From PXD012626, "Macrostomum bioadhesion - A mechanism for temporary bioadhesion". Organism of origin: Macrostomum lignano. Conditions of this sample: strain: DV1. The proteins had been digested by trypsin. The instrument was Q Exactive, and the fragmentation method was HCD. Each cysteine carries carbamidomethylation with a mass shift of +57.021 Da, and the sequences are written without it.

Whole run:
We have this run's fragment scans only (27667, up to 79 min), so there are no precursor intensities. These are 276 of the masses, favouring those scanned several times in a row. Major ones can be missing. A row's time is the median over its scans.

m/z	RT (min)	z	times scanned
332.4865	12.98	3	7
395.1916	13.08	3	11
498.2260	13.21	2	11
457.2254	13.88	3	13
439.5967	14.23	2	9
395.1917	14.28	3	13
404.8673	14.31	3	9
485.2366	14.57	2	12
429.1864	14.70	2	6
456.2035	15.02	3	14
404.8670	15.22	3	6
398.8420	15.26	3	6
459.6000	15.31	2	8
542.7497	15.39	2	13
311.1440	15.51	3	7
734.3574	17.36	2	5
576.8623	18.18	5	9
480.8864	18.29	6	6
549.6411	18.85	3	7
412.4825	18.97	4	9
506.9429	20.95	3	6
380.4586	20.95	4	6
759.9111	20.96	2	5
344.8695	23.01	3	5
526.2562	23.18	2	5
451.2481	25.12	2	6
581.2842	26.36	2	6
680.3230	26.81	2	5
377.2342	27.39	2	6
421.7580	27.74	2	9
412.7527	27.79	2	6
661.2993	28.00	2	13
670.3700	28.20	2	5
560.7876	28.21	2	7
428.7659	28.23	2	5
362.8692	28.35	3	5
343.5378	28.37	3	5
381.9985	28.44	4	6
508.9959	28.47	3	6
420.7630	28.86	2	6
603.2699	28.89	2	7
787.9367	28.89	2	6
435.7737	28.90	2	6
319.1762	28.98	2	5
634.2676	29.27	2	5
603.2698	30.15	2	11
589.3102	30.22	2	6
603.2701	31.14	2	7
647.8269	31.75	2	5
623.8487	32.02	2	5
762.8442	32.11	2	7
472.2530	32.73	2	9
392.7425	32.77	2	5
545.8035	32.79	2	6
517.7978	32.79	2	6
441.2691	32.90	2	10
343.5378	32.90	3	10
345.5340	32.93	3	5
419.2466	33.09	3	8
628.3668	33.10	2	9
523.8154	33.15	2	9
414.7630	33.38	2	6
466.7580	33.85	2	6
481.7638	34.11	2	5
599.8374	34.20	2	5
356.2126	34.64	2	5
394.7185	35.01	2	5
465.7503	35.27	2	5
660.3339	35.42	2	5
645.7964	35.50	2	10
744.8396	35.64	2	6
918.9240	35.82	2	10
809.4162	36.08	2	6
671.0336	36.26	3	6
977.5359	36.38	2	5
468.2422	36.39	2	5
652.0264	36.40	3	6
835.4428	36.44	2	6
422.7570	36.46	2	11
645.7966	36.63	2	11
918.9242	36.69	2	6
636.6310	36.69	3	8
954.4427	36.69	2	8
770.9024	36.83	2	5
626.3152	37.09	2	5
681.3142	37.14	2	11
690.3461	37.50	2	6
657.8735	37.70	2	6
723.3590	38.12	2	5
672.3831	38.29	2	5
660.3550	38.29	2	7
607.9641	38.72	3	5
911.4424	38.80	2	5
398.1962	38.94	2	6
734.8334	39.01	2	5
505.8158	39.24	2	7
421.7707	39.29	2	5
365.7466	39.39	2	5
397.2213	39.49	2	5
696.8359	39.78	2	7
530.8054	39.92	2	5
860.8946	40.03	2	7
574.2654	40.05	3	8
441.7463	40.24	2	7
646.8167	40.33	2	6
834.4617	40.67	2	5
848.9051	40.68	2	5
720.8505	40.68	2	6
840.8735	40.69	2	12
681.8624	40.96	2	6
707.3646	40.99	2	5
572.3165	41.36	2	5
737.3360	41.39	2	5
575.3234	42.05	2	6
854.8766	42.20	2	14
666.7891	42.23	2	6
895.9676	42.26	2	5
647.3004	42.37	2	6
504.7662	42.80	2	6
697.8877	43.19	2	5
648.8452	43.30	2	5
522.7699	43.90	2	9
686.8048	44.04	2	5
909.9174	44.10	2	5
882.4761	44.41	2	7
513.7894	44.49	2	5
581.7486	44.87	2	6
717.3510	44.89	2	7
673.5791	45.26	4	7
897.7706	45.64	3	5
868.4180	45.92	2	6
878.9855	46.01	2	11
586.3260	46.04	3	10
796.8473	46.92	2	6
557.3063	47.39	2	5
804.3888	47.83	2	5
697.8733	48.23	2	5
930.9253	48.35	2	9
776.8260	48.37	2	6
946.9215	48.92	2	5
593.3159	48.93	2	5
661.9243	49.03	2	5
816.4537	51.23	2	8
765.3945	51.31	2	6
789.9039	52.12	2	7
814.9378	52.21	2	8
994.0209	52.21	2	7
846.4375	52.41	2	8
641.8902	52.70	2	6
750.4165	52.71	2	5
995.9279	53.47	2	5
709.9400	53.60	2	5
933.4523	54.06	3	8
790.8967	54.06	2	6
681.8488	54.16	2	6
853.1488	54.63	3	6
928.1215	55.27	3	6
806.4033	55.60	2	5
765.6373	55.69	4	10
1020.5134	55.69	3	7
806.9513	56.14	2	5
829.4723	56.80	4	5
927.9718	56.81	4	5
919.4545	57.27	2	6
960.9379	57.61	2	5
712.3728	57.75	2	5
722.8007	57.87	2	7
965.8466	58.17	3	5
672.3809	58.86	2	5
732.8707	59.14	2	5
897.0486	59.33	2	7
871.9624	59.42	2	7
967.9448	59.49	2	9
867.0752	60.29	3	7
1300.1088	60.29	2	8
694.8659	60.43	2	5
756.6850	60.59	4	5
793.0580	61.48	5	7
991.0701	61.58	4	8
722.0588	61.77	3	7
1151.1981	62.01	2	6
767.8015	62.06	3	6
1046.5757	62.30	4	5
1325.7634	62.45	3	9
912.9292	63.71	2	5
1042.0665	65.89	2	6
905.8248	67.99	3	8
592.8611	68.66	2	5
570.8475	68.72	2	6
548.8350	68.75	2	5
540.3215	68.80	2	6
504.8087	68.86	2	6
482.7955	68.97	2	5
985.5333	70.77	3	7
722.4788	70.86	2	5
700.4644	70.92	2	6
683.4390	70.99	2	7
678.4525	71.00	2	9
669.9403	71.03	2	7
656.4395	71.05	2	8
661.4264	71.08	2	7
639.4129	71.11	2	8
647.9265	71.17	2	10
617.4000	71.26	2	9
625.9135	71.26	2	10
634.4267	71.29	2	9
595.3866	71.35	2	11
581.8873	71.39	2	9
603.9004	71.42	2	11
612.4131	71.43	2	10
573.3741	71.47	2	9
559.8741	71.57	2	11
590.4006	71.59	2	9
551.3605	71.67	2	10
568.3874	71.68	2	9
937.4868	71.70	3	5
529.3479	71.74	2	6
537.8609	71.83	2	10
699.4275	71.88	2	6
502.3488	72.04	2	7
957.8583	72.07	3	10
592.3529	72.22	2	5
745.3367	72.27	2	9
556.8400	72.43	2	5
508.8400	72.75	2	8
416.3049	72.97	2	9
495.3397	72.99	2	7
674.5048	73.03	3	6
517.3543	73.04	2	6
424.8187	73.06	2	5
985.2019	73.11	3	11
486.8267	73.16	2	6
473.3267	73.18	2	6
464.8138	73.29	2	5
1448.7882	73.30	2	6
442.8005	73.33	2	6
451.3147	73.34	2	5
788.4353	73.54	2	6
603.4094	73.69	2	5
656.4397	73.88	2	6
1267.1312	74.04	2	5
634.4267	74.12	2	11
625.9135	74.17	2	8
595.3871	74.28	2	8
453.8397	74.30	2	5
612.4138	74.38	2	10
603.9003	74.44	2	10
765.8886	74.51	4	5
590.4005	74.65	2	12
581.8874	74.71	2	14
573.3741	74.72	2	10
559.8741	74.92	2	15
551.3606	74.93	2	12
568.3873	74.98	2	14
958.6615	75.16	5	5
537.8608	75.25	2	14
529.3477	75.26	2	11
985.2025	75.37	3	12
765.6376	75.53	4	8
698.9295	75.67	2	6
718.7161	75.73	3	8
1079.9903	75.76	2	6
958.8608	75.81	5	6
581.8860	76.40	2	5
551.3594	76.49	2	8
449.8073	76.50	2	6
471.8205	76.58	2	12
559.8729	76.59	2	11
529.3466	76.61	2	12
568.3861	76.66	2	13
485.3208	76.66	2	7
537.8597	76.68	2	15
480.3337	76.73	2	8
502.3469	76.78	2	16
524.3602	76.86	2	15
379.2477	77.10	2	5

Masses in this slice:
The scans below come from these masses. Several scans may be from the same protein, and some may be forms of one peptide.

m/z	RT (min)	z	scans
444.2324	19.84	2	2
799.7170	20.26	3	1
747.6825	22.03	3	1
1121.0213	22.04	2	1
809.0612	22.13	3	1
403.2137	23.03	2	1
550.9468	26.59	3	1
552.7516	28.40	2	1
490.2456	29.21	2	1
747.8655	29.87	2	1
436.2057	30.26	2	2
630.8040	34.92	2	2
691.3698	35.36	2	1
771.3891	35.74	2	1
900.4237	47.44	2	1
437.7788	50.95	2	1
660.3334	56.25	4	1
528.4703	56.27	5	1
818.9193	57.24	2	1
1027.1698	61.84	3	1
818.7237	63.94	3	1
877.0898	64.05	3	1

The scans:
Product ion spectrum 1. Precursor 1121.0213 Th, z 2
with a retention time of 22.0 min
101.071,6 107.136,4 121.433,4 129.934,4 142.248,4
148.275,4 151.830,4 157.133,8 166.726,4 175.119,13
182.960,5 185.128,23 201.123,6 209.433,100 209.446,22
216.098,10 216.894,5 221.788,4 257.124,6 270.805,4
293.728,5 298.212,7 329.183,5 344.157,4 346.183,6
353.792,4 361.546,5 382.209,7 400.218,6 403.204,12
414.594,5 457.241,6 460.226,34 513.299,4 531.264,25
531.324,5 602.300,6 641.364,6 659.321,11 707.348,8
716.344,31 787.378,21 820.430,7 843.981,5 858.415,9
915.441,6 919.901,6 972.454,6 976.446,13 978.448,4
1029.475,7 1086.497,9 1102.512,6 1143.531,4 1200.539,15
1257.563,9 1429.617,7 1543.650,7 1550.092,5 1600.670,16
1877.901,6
Identified fragments:
y1 +R	175.119
y3 +GN	346.183
y4 +G	403.204
y5 +G	460.226
y6 +A	531.264
y7 +A	602.300
y8 +G	659.321
y9 +G	716.344
y10 +A	787.378
y11 +A	858.415
y12 +G	915.441
y13 +G	972.454
y14 +G	1029.475
y15 +G	1086.497
y16 +G	1143.531
y17 +G	1200.539
y18 +G	1257.563
y20 +GD	1429.617
y22 +GG	1543.650
y23 +G	1600.670
b2 +IA	185.128
b3 +L	298.212
b5 +SQ	513.299
b6 +Q	641.364
y25-H2O++	919.901
a2	157.133
int. LS	201.123
int. SQ	216.098
int. QQ	257.124
int. LSQ	329.183
int. SQQ	344.157
int. ALSQ	400.218
int. LSQQ	457.241
imm. Q	101.071
Peptide: IALSQQGGGGDGGGGGGGAAGGAAGGGNR
Confidence: strong, 90%

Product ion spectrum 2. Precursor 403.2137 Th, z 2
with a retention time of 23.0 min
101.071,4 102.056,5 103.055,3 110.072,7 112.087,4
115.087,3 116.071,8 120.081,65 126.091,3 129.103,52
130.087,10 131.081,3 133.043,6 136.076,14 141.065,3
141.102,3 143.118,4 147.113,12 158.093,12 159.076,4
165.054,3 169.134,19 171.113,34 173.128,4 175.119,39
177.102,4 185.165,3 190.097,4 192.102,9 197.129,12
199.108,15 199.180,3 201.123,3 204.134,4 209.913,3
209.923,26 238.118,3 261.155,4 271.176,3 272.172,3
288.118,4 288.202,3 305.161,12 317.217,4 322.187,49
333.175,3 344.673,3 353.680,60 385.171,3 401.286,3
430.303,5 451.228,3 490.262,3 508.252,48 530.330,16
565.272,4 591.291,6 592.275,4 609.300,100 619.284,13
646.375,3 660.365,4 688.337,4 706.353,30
Identified fragments:
y1 +R	175.119
y2 +F	322.187
y3 +E	451.228
y4 +G	508.252
y5 +T	609.300
y6 +P	706.353
y6++	353.680
b2 +VP	197.129
y1-NH3	158.093
y2-NH3	305.161
y5-H2O	591.291
y5-NH3	592.275
y6-H2O	688.337
y6-H2O++	344.673
a2	169.134
int. TG-CO	131.081
int. TG-H2O	141.065
int. TG	159.076
int. PT-CO	171.113
int. PT	199.108
int. TGE	288.118
int. PTGE	385.171
imm. E	102.056
imm. R-NH3	112.087
imm. F	120.081
Peptide: VPTGEFR
Confidence: very strong, 99%

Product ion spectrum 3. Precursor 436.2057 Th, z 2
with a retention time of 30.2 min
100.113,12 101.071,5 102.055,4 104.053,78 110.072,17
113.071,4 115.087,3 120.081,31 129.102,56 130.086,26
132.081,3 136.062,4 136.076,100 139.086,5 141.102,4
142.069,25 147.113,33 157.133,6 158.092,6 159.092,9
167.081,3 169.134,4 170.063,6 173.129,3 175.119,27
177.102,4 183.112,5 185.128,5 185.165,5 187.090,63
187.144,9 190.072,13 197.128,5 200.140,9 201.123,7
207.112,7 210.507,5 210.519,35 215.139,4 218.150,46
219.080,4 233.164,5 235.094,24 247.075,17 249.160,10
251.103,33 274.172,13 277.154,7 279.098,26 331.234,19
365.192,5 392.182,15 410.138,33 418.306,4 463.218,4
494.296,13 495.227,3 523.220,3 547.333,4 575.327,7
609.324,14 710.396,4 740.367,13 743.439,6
Identified fragments:
y1 +K	147.113
y2 +A	218.150
y3 +L	331.234
y4 +Y	494.296
y5 +D	609.324
y6 +M	740.367
y1-H2O	129.102
y1-NH3	130.086
y2-H2O	200.140
y2-NH3	201.123
a2	235.094
int. DYL	392.182
int. MDY	410.138
int. DYLA	463.218
int. MDYL	523.220
imm. M	104.053
imm. Y	136.076
Peptide: MMDYLAK
Confidence: very strong, 99%

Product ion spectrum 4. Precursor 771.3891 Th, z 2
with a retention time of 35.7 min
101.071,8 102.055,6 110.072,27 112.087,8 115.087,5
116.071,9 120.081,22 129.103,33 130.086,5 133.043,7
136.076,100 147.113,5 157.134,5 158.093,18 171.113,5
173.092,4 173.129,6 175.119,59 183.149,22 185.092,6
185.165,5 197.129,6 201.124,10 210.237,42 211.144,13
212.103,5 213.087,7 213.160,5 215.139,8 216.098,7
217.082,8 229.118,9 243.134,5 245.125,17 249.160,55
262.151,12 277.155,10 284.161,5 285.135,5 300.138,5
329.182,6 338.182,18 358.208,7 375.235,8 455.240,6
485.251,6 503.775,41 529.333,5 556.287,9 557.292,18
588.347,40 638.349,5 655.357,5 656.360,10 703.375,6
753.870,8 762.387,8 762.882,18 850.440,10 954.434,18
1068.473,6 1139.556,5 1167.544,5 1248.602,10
Identified fragments:
y1 +R	175.119
y2 +S	262.151
y3 +L	375.235
y5 +NV	588.347
y6 +D	703.375
y7 +F	850.440
y8++ +R	503.775
b2 +YL	277.155
b8	954.434
b9 +N	1068.473
b10 +V	1167.544
y1-NH3	158.093
y2-NH3	245.125
y3-NH3	358.208
y11-NH3	1248.602
a2	249.160
a10	1139.556
prec-H2O++	762.387
prec-NH3++	762.882
int. LG	171.113
int. LS-CO	173.129
int. VL-CO	185.165
int. LS	201.124
int. VL	213.160
imm. R-NH3	112.087
imm. F	120.081
imm. Y	136.076
Peptide: YLGSDRFDNVLSR
Confidence: very strong, 99%

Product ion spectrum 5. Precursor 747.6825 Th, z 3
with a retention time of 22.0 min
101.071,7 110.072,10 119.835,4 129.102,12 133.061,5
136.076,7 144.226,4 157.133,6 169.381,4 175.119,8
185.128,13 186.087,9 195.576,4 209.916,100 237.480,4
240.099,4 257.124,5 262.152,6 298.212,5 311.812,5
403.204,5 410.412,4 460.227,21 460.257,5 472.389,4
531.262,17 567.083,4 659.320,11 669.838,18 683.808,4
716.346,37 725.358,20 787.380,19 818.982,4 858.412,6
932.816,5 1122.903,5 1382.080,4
The same neutral mass as scan 1, at another charge and at about the same time. Recurring here: scan 1's y1, y4, y5, y6, y8, y9, y10 and y11.
Identified fragments:
y1 +R	175.119
y4 +GGN	403.204
y5 +G	460.227
y6 +A	531.262
y8 +GA	659.320
y9 +G	716.346
y10 +A	787.380
y11 +A	858.412
b2 +IA	185.128
b3 +L	298.212
a2	157.133
int. GGA	186.087
int. GGAA	257.124
imm. Q	101.071
Peptide: IALSQQGGGGDGGGGGGGAAGGAAGGGNR
Confidence: strong, 85%
Runners-up: IALSQQGGGGGDGGGGGGAAGGAAGGGNR [very weak, 5%]

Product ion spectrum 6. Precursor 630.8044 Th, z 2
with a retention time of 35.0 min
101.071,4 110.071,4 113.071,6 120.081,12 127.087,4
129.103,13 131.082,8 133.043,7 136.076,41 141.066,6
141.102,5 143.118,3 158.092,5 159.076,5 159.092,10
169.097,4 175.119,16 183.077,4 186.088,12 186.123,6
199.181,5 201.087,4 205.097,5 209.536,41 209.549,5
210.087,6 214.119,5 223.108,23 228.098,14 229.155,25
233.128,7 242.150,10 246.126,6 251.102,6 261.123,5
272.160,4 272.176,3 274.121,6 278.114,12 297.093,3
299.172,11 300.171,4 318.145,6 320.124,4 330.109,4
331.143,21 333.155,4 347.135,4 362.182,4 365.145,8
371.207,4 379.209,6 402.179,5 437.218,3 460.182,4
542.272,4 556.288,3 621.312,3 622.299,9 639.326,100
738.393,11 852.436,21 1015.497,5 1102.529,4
Identified fragments:
y1 +R	175.119
y3 +GF	379.209
y4 +Y	542.272
y5 +P	639.326
y6 +V	738.393
y7 +N	852.436
y8 +Y	1015.497
y9 +S	1102.529
b2 +AS	159.076
y1-NH3	158.092
y3-NH3	362.182
b2-H2O	141.066
b3-H2O	228.098
a2	131.082
int. NV-CO	186.123
int. GF	205.097
int. NV	214.119
int. SY-CO	223.108
int. PY-CO	233.128
int. SY	251.102
int. PY	261.123
int. YN	278.114
int. PYG	318.145
int. SYN-H2O	347.135
int. SYN	365.145
imm. F	120.081
imm. Y	136.076
Peptide: ASSYNVPYGFR
Confidence: very strong, 99%

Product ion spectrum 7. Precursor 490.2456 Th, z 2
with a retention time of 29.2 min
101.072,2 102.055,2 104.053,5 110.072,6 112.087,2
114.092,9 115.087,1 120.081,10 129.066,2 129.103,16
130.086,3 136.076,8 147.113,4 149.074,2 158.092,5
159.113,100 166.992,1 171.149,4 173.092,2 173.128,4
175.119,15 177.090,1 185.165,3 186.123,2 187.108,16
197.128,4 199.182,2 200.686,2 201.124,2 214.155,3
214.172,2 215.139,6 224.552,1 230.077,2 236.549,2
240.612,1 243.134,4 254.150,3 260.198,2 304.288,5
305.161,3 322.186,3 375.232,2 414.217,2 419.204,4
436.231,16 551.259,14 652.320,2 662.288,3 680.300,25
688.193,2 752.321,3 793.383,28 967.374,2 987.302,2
Identified fragments:
y1 +R	175.119
y2 +F	322.186
y3 +N	436.231
y4 +D	551.259
y5 +E	680.300
y6 +I	793.383
b2 +SV	187.108
y1-NH3	158.092
y2-NH3	305.161
y3-NH3	419.204
y5-H2O	662.288
a2	159.113
int. IE-CO	215.139
int. DN	230.077
int. IE	243.134
imm. E	102.055
imm. R-NH3	112.087
imm. F	120.081
Peptide: SVIEDNFR
Confidence: very strong, 99%

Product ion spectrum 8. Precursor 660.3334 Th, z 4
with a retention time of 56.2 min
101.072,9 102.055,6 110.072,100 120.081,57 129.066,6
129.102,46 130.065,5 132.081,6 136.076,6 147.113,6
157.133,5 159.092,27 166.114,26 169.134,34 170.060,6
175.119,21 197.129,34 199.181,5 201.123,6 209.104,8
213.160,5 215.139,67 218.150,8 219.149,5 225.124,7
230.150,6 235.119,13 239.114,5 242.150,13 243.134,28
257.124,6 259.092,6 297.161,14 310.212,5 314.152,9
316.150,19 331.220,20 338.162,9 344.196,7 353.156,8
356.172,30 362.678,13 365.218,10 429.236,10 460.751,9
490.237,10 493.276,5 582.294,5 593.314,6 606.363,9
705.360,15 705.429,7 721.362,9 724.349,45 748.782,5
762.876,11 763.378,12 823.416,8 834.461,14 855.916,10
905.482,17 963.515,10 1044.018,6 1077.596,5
Identified fragments:
y1 +R	175.119
y2 +R	331.220
y2++	166.114
y4 +FD	593.314
y4++	297.161
y7++ +VLD	460.751
y9++ +QD	582.294
y11++ +FV	705.360
y12++ +D	762.876
y13++ +W	855.916
y16++ +FTK	1044.018
b3 +FAH	356.172
b3-H2O	338.162
int. PVF	344.196
imm. Q	101.072
imm. H	110.072
imm. F	120.081
imm. W	159.092
y12++ M+1	763.378
Peptide: FAHPVFTKWDFVQDVLDFDRR
Confidence: very strong, 99%
Likely co-fragmented peptide: EIIEEVLQFAK (2+), giving y1 147.113, y2 218.150, b2 243.134, y3 365.218, y4 493.276, y5 606.363, y6 705.429, y8 963.515

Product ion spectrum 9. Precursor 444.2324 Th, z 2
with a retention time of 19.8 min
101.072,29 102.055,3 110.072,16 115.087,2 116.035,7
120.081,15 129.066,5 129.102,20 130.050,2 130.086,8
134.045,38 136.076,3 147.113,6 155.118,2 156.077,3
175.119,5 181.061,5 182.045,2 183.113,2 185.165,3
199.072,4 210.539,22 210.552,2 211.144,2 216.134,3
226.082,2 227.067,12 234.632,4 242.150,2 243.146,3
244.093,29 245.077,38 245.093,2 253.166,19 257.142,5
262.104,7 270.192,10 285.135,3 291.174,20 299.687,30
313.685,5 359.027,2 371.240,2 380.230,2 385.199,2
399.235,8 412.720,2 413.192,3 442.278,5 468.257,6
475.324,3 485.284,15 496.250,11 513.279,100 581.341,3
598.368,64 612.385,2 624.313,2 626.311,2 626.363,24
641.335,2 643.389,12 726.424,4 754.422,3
Identified fragments:
y1 +D	134.045
y2 +Q	262.104
b2 +LR	270.192
b3 +E	399.235
b4 +N	513.279
b4++	257.142
b5 +I	626.363
b5++	313.685
b6 +Q	754.422
y1-H2O	116.035
y2-H2O	244.093
y2-NH3	245.077
b2-NH3	253.166
b4-NH3	496.250
a3	371.240
a4	485.284
a5	598.368
a6	726.424
int. IQ	242.150
imm. Q	101.072
imm. E	102.055
Peptide: LRENIQD
Confidence: very strong, 98%

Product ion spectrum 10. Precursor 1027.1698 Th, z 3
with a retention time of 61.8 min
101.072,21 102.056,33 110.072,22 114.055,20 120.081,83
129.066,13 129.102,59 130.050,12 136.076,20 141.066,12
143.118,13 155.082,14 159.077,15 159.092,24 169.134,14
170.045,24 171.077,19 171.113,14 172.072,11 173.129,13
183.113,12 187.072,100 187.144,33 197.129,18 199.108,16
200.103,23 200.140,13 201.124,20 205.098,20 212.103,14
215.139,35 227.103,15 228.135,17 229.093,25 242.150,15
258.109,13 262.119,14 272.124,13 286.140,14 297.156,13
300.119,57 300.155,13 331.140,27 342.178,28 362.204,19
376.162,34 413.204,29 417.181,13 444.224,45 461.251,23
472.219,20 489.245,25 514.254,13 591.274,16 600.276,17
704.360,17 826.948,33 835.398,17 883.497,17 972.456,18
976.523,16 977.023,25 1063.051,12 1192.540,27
Identified fragments:
y3 +NTK	362.204
y5 +ND	591.274
y6 +L	704.360
y7 +M	835.398
y8 +H	972.456
y10 +GY	1192.540
b2 +FG	205.098
b3 +G	262.119
b4 +N	376.162
b5 +L	489.245
y1-H2O	129.102
b5-NH3	472.219
b6-NH3	600.276
a5	461.251
int. AGA	200.103
int. AVG	228.135
int. GGN	229.093
int. AAV	242.150
int. GLD	286.140
int. LDA	300.155
int. GGNL	342.178
int. MGLD	417.181
imm. Q	101.072
imm. H	110.072
imm. F	120.081
imm. Y	136.076
Peptide: FGGNLQTVTLMGLDAGAAAVGYHMLNDNTK
Confidence: strong, 90%

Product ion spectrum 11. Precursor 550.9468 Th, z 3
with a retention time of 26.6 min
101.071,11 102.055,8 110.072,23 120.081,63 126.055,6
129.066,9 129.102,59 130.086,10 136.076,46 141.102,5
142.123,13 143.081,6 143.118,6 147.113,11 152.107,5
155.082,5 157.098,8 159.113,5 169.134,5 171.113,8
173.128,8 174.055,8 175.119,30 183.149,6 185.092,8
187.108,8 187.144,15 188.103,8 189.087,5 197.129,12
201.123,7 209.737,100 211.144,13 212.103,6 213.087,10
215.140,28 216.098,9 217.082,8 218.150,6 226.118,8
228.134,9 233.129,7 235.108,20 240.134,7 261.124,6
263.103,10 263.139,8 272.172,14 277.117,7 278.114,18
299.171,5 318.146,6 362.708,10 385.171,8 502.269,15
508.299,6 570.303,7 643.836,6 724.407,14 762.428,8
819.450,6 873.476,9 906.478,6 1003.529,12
Identified fragments:
y1 +R	175.119
y6	762.428
y7 +G	819.450
y8 +S	906.478
y9 +P	1003.529
y9++	502.269
b2 +LT	215.140
b2-H2O	197.129
a2	187.144
int. GPA	226.118
imm. Q	101.071
imm. F	120.081
imm. Y	136.076
Peptide: LTDFGNPSGPAQYKR
Confidence: strong, 90%

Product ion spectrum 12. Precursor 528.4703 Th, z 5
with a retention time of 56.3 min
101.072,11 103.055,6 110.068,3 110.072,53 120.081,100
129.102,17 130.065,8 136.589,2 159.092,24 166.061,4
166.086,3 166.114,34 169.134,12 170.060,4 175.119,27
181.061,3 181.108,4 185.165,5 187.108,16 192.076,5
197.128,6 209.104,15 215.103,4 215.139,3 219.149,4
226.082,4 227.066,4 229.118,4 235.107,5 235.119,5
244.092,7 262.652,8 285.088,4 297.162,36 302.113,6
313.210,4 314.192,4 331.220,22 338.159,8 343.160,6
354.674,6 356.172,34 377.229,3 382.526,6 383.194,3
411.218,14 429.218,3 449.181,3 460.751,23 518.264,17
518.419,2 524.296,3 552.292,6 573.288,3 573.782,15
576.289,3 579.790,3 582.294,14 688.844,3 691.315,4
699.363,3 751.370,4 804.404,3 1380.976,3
The same neutral mass as scan 8, at another charge and at about the same time. The peaks in common include scan 8's b3, y1, y2, y2++, y4++, y7++ and y9++.
Identified fragments:
y1 +R	175.119
y2 +R	331.220
y2++	166.114
y4++ +FD	297.162
y5++ +D	354.674
y6++ +L	411.218
y7++ +V	460.751
y8++ +D	518.264
y9++ +Q	582.294
b3 +FAH	356.172
b5 +PV	552.292
b6 +F	699.363
b11++	688.844
y2-H2O	313.210
y2-NH3	314.192
y3-NH3	429.218
y4-NH3	576.289
y5-NH3	691.315
y6-NH3	804.404
y9-H2O++	573.288
y9-NH3++	573.782
b3-H2O	338.159
a5	524.296
int. PV-CO	169.134
int. AH-CO	181.108
int. DV-CO	187.108
int. PV	197.128
int. AH	209.104
int. DV	215.103
int. LD	229.118
int. HP	235.119
int. QD	244.092
int. WD	302.113
int. VQD	343.160
int. WDF	449.181
imm. Q	101.072
imm. H	110.072
imm. F	120.081
imm. W	159.092
Peptide: FAHPVFTKWDFVQDVLDFDRR
Confidence: very strong, 99%

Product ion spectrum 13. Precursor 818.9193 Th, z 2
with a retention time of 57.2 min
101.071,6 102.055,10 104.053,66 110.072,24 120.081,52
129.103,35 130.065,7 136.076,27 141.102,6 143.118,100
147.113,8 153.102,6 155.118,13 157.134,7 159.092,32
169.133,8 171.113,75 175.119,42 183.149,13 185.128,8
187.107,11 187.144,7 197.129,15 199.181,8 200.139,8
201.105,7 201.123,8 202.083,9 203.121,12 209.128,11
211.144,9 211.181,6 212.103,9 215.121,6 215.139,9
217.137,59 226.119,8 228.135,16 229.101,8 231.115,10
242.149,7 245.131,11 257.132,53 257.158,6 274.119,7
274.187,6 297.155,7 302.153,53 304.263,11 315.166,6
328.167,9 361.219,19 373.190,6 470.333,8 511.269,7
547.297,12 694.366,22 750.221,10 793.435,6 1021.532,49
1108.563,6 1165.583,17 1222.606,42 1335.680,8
Identified fragments:
y1 +R	175.119
y2 +V	274.187
y3 +S	361.219
y4 +W	547.297
y5 +F	694.366
y6 +V	793.435
y8 +PM	1021.532
y8++	511.269
y9 +S	1108.563
y10 +G	1165.583
y11 +G	1222.606
y12 +L	1335.680
b2 +AV	171.113
b3 +M	302.153
y2-NH3	257.158
b2-H2O	153.102
a2	143.118
int. SV	187.107
int. PM-CO	201.105
int. GGS	202.083
int. VM-CO	203.121
int. ML-CO	217.137
int. LGG	228.135
int. PM	229.101
int. VM	231.115
int. ML	245.131
int. WS	274.119
int. LGGS	315.166
int. PMV	328.167
int. WSV	373.190
imm. M	104.053
imm. F	120.081
imm. W	159.092
Peptide: AVMLGGSPMVFWSVR
Confidence: very strong, 99%

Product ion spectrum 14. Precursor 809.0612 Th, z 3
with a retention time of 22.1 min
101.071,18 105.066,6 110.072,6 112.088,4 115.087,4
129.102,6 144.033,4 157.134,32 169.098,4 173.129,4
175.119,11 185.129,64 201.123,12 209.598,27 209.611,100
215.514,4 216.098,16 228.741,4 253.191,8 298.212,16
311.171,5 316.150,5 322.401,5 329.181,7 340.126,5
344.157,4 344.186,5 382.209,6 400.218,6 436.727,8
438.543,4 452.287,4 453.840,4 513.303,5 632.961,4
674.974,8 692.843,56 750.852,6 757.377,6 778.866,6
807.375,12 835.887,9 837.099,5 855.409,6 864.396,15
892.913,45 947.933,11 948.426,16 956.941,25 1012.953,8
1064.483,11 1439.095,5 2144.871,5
Identified fragments:
y1 +R	175.119
y7++	344.186
y10++ +GGA	436.727
y18++	692.843
y20++ +GD	778.866
y21++ +G	807.375
y22++ +G	835.887
y23++ +G	864.396
y24++ +G	892.913
y25++ +Q	956.941
y27++ +SQ	1064.483
b2 +IA	185.129
b3 +L	298.212
b5 +SQ	513.303
y10-NH3	855.409
y25-H2O++	947.933
y25-NH3++	948.426
a2	157.134
int. LS-CO	173.129
int. LS	201.123
int. SQ	216.098
int. LSQ-H2O	311.171
int. LSQ	329.181
int. SQQ	344.157
int. ALSQ	400.218
imm. Q	101.071
imm. R-NH3	112.088
Peptide: IALSQQGGGGGDGGGGGGAVGGAAGGGNRR
Confidence: strong, 90%

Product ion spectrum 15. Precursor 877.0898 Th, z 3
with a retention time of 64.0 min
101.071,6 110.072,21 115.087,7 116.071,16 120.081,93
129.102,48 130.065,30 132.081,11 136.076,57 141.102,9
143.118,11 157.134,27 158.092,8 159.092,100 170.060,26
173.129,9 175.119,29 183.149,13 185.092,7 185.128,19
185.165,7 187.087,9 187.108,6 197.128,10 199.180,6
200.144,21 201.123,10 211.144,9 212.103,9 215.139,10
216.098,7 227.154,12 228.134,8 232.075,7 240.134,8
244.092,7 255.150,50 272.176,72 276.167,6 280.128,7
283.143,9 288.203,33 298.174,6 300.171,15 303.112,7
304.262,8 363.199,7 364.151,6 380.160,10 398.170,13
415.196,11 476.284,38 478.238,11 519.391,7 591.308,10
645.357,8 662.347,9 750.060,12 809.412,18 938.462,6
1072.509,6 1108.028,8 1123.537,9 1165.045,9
Identified fragments:
y1 +R	175.119
y2 +T	276.167
y3 +S	363.199
y4 +L	476.284
y5 +D	591.308
y6 +A	662.347
y7 +F	809.412
y8 +E	938.462
y10 +AN	1123.537
y21++	1165.045
b2 +WL	300.171
b3 +D	415.196
y1-NH3	158.092
a2	272.176
int. CAA	303.112
imm. F	120.081
imm. W	159.092
Peptide: WLDAASDRLFVCAANEFADLSTR selected as M+1
Confidence: very strong, 99%

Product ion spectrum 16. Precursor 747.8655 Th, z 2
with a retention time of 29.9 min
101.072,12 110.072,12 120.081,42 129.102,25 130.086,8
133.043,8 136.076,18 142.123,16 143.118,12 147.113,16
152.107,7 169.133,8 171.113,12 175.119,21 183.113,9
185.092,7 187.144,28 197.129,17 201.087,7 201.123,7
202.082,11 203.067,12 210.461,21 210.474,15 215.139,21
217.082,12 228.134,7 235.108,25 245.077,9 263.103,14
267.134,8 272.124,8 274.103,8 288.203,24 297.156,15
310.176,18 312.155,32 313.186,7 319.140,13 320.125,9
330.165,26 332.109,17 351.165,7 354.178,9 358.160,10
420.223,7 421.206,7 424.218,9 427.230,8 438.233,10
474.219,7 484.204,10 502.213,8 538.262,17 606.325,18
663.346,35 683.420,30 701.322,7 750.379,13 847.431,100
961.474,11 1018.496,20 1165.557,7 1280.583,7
Relative to scan 11, the neutral mass is about 156.10 Da lighter. Recurring here: that scan's b2. Shifted by that mass, divided by the ion's charge: scan 11's y6 to 606.325 (y5 here), y7 to 663.346 (y6 here), y8 to 750.379 (y7 here), y9 to 847.431 (y8 here), y9++ to 424.218 (y8++ here).
Identified fragments:
y1 +K	147.113
y2 +Y	310.176
y3 +Q	438.233
y5 +PA	606.325
y6 +G	663.346
y7 +S	750.379
y8 +P	847.431
y8++	424.218
y9 +N	961.474
y10 +G	1018.496
y11 +F	1165.557
y12 +D	1280.583
b2 +LT	215.139
b3 +D	330.165
y1-H2O	129.102
y1-NH3	130.086
y3-H2O	420.223
y3-NH3	421.206
b2-H2O	197.129
b3-H2O	312.155
a2	187.144
int. PS	185.092
int. TD	217.082
int. DF-CO	235.108
int. DF	263.103
int. PAQ	297.156
int. FGN	319.140
int. DFG	320.125
int. GPAQ	354.178
int. PSGPAQ	538.262
imm. Q	101.072
imm. F	120.081
imm. Y	136.076
Peptide: LTDFGNPSGPAQYK
Confidence: very strong, 99%

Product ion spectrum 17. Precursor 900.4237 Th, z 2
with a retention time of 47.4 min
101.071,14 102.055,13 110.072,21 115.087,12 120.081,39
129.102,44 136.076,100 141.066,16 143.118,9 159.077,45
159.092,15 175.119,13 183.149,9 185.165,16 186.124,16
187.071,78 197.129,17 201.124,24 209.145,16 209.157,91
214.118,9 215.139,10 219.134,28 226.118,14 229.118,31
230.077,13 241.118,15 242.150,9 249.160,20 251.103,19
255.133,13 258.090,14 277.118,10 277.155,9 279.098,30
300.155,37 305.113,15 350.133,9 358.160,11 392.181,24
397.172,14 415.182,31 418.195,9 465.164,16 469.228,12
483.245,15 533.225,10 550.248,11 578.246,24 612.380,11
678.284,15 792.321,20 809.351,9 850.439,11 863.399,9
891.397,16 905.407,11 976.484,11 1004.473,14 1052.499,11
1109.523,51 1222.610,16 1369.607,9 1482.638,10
Identified fragments:
y2 +LS	219.134
y7	850.439
y9 +SD	1052.499
y10 +G	1109.523
y11 +L	1222.610
b2 +GE	187.071
b3 +I	300.155
b4 +D	415.182
b5 +Y	578.246
b13	1482.638
y2-H2O	201.124
y15-NH3++	863.399
b4-H2O	397.172
a2	159.077
a5	550.248
int. NV-CO	186.124
int. NV	214.118
int. ID	229.118
int. DN	230.077
int. YL-CO	249.160
int. DY-CO	251.103
int. YL	277.155
int. DY	279.098
int. EID	358.160
int. IDY	392.181
imm. E	102.055
imm. F	120.081
imm. Y	136.076
Peptide: GEIDYLGSDRFDNVLS
Confidence: very strong, 99%

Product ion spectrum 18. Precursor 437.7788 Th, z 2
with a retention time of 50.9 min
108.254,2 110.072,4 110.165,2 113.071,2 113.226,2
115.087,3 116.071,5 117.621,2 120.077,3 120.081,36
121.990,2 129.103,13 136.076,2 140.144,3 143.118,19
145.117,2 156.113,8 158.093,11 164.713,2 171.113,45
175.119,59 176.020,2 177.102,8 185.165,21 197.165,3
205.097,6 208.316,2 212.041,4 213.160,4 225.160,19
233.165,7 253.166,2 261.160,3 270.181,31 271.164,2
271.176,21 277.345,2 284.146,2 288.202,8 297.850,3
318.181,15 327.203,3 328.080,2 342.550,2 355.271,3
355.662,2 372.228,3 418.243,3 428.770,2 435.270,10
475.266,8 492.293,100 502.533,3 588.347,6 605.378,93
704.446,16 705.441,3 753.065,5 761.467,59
Identified fragments:
y1 +R	175.119
y2 +L	288.202
y3 +F	435.270
y4 +G	492.293
y5 +L	605.378
y6 +V	704.446
y7 +G	761.467
b2 +LG	171.113
b3 +V	270.181
y1-NH3	158.093
y2-NH3	271.176
y3-NH3	418.243
y4-NH3	475.266
y5-NH3	588.347
a2	143.118
prec-H2O++	428.770
int. GF-CO	177.102
int. VL-CO	185.165
int. GF	205.097
int. VL	213.160
int. FL-CO	233.165
int. FL	261.160
int. LGF	318.181
int. GVLG	327.203
imm. F	120.081
Peptide: LGVLGFLR
Confidence: very strong, 99%

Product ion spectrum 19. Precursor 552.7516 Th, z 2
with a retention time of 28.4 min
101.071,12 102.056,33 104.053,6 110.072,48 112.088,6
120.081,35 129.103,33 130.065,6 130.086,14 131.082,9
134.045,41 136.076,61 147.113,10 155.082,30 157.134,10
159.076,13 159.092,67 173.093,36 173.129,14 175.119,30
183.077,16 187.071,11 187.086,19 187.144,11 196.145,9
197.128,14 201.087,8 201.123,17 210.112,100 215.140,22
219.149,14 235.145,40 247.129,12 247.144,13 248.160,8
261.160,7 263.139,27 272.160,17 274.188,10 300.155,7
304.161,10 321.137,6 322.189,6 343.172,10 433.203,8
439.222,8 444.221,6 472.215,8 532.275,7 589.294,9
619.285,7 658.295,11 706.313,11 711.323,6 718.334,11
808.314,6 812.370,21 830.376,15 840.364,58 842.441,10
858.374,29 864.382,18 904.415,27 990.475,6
Identified fragments:
y1 +D	134.045
y2 +I	247.129
y5 +RGE	589.294
y6 +E	718.334
y7 +W	904.415
b2 +EA	201.087
b7	858.374
b2-H2O	183.077
b6-H2O	711.323
b7-H2O	840.364
a1	102.056
a2	173.093
a7	830.376
int. GEI	300.155
int. ERG	343.172
int. ERGE	472.215
imm. R-NH3	112.088
imm. W	159.092
Peptide: EAWERGEID
Confidence: very strong, 99%

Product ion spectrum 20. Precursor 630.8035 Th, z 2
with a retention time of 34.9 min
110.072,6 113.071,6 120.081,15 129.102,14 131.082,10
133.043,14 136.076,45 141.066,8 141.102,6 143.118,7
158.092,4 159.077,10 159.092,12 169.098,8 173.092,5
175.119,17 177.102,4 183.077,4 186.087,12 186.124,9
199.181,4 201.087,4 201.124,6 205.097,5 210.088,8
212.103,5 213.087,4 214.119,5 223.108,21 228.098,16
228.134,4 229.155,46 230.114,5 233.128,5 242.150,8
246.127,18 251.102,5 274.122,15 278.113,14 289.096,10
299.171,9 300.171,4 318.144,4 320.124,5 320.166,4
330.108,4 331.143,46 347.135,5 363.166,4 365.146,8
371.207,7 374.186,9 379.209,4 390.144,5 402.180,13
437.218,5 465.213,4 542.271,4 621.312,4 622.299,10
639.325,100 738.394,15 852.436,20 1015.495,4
Same precursor as scan 6 and at about the same time. The peaks in common include that scan's b2, y1, y3, y4, y5, y6, y7 and y8.
Identified fragments:
y1 +R	175.119
y3 +GF	379.209
y4 +Y	542.271
y5 +P	639.325
y5++	320.166
y6 +V	738.394
y7 +N	852.436
y8 +Y	1015.495
b2 +AS	159.077
y1-NH3	158.092
b2-H2O	141.066
b3-H2O	228.098
a2	131.082
int. PYG	318.144
int. SYN-H2O	347.135
int. SYN	365.146
int. PYGF	465.213
imm. F	120.081
imm. Y	136.076
Peptide: ASSYNVPYGFR
Confidence: very strong, 99%

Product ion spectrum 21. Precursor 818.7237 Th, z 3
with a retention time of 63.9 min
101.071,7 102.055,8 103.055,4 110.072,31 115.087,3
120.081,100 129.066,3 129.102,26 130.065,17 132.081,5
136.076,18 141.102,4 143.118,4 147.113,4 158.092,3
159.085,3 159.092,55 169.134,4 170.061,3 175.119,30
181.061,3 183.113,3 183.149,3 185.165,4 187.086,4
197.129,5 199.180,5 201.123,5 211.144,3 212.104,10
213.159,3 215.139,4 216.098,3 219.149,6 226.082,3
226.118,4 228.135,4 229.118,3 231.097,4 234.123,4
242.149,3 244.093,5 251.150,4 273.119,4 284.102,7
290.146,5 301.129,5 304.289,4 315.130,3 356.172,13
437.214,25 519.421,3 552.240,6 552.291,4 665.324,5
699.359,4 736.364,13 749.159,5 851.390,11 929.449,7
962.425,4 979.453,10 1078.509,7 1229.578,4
Identified fragments:
y1 +R	175.119
y2 +D	290.146
y3 +F	437.214
y4 +D	552.240
y5 +L	665.324
y6 +A	736.364
y7 +D	851.390
y8 +Q	979.453
y9 +V	1078.509
b3 +FAH	356.172
b5 +PV	552.291
b6 +F	699.359
b8 +TE	929.449
b10 +WN	1229.578
y1-NH3	158.092
y2-NH3	273.119
y8-NH3	962.425
int. PV-CO	169.134
int. PV	197.129
int. LD-CO	201.123
int. QD-CO	216.098
int. VQ	228.135
int. LD	229.118
int. TE	231.097
int. QD	244.093
int. WN	301.129
int. QDA	315.130
imm. Q	101.071
imm. E	102.055
imm. H	110.072
imm. F	120.081
imm. W	159.092
Peptide: FAHPVFTEWNFVQDALDFDR
Confidence: very strong, 99%

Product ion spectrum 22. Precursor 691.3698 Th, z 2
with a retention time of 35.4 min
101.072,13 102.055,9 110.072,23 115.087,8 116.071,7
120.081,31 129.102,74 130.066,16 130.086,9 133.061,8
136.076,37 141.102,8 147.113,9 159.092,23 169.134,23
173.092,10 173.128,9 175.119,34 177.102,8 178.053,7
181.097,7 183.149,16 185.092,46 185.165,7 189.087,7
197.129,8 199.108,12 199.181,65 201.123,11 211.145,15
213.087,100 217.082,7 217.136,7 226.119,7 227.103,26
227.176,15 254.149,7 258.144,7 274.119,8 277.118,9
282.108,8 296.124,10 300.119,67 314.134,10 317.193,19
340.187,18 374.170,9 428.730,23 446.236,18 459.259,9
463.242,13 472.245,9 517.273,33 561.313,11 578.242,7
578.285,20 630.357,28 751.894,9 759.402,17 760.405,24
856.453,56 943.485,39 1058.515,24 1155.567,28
Identified fragments:
y1 +R	175.119
y3 +AA	317.193
y4 +E	446.236
y5 +A	517.273
y6 +L	630.357
y7 +E	759.402
y8 +P	856.453
y8++	428.730
y9 +S	943.485
y9++	472.245
y10 +D	1058.515
y11 +P	1155.567
y11++	578.285
b2 +LL	227.176
y9-H2O++	463.242
a2	199.181
int. PDS-H2O	282.108
int. SPE-H2O	296.124
int. PDS	300.119
int. SPE	314.134
int. PEL	340.187
imm. E	102.055
Peptide: LLPDSPELAEAAR
Confidence: very strong, 99%

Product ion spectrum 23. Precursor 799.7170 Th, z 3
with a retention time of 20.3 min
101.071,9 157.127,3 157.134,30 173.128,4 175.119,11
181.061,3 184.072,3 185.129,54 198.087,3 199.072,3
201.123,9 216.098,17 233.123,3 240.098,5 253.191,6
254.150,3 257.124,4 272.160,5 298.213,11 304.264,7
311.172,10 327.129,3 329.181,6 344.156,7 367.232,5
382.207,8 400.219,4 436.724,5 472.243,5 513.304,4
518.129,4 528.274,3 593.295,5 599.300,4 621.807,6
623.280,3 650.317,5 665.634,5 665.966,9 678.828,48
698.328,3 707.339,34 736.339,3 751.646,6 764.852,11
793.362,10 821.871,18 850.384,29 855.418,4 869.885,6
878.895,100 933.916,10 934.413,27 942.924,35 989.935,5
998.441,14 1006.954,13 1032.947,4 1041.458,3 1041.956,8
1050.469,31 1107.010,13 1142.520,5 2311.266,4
Relative to scan 1, this peptide measures about 156.10 Da heavier. Shared peaks include scan 1's b2, b3, b5 and y1.
Identified fragments:
y1 +R	175.119
y10++	436.724
y11++ +A	472.243
y15++	593.295
y16++ +G	621.807
y17++ +G	650.317
y18++ +G	678.828
y19++ +G	707.339
y20++ +D	764.852
y21++ +G	793.362
y22++ +G	821.871
y23++ +G	850.384
y24++ +G	878.895
y25++ +Q	942.924
y26++ +Q	1006.954
y27++ +S	1050.469
y28++ +L	1107.010
b2 +IA	185.129
b3 +L	298.213
b5 +SQ	513.304
y6-NH3	599.300
y10-NH3	855.418
y24-H2O++	869.885
y25-H2O++	933.916
y25-NH3++	934.413
y26-NH3++	998.441
y27-H2O++	1041.458
y27-NH3++	1041.956
b4-H2O	367.232
a2	157.134
int. LS-CO	173.128
int. SQ-H2O	198.087
int. LS	201.123
int. SQ	216.098
int. ALS-H2O	254.150
int. QQ	257.124
int. ALS	272.160
int. LSQ-H2O	311.172
int. LSQ	329.181
int. SQQ	344.156
int. ALSQ	400.219
imm. Q	101.071
Peptide: IALSQQGGGGDGGGGGGGAAGGAAGGGNRR
Confidence: moderate, 80%
Runners-up: IALSQQGGGGGDGGGGGGAAGGAAGGGNRR [very weak, 10%]

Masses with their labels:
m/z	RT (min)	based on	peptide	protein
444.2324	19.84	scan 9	LRENIQD	glycogenin glucosyltransferase (A0A1I8I0Q4)
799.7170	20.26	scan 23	IALSQQGGGGDGGGGGGGAAGGAAGGGNRR (uncertain)	-
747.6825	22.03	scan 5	IALSQQGGGGDGGGGGGGAAGGAAGGGNR	-
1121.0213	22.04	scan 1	IALSQQGGGGDGGGGGGGAAGGAAGGGNR	-
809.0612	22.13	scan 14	IALSQQGGGGGDGGGGGGAVGGAAGGGNRR	a variant or close relative of glycogenin glucosyltransferase (A0A1I8I0Q4)
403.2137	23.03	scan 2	VPTGEFR	COesterase domain-containing protein (A0A1I8I8G1)
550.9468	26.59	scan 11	LTDFGNPSGPAQYKR	COesterase domain-containing protein (A0A1I8I8G1)
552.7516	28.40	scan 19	EAWERGEID	glycogenin glucosyltransferase (A0A1I8I0Q4)
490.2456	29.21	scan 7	SVIEDNFR	a variant or close relative of COesterase domain-containing protein (A0A1I8I8G1)
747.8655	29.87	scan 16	LTDFGNPSGPAQYK	COesterase domain-containing protein (A0A1I8I8G1)
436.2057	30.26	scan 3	MMDYLAK	COesterase domain-containing protein (A0A1I8I8G1)
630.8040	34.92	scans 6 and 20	ASSYNVPYGFR	COesterase domain-containing protein (A0A1I8I8G1)
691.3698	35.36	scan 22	LLPDSPELAEAAR	glycogenin glucosyltransferase (A0A1I8I0Q4)
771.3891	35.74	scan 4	YLGSDRFDNVLSR	glycogenin glucosyltransferase (A0A1I8I0Q4)
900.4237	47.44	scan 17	GEIDYLGSDRFDNVLS	glycogenin glucosyltransferase (A0A1I8I0Q4)
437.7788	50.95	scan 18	LGVLGFLR	COesterase domain-containing protein (A0A1I8I8G1)
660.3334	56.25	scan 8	FAHPVFTKWDFVQDVLDFDRR	COesterase domain-containing protein (A0A1I8I8G1)
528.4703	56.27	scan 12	FAHPVFTKWDFVQDVLDFDRR	COesterase domain-containing protein (A0A1I8I8G1)
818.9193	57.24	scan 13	AVMLGGSPMVFWSVR	COesterase domain-containing protein (A0A1I8I8G1)
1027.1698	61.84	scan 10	FGGNLQTVTLMGLDAGAAAVGYHMLNDNTK	COesterase domain-containing protein (A0A1I8I8G1)
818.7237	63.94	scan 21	FAHPVFTEWNFVQDALDFDR	a variant or close relative of COesterase domain-containing protein (A0A1I8I8G1)
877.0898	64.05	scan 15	WLDAASDRLFVCAANEFADLSTR selected as M+1	a variant or close relative of COesterase domain-containing protein (A0A1I8I8G1)

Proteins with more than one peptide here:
- Scans 2, 3, 6, 7, 8, 10, 11, 12, 13, 15, 16, 18, 20 and 21: 12 peptides of COesterase domain-containing protein (A0A1I8I8G1) or of its close relatives.
- Scans 4, 9, 14, 17, 19 and 22: 6 peptides of glycogenin glucosyltransferase (A0A1I8I0Q4) or of its close relatives.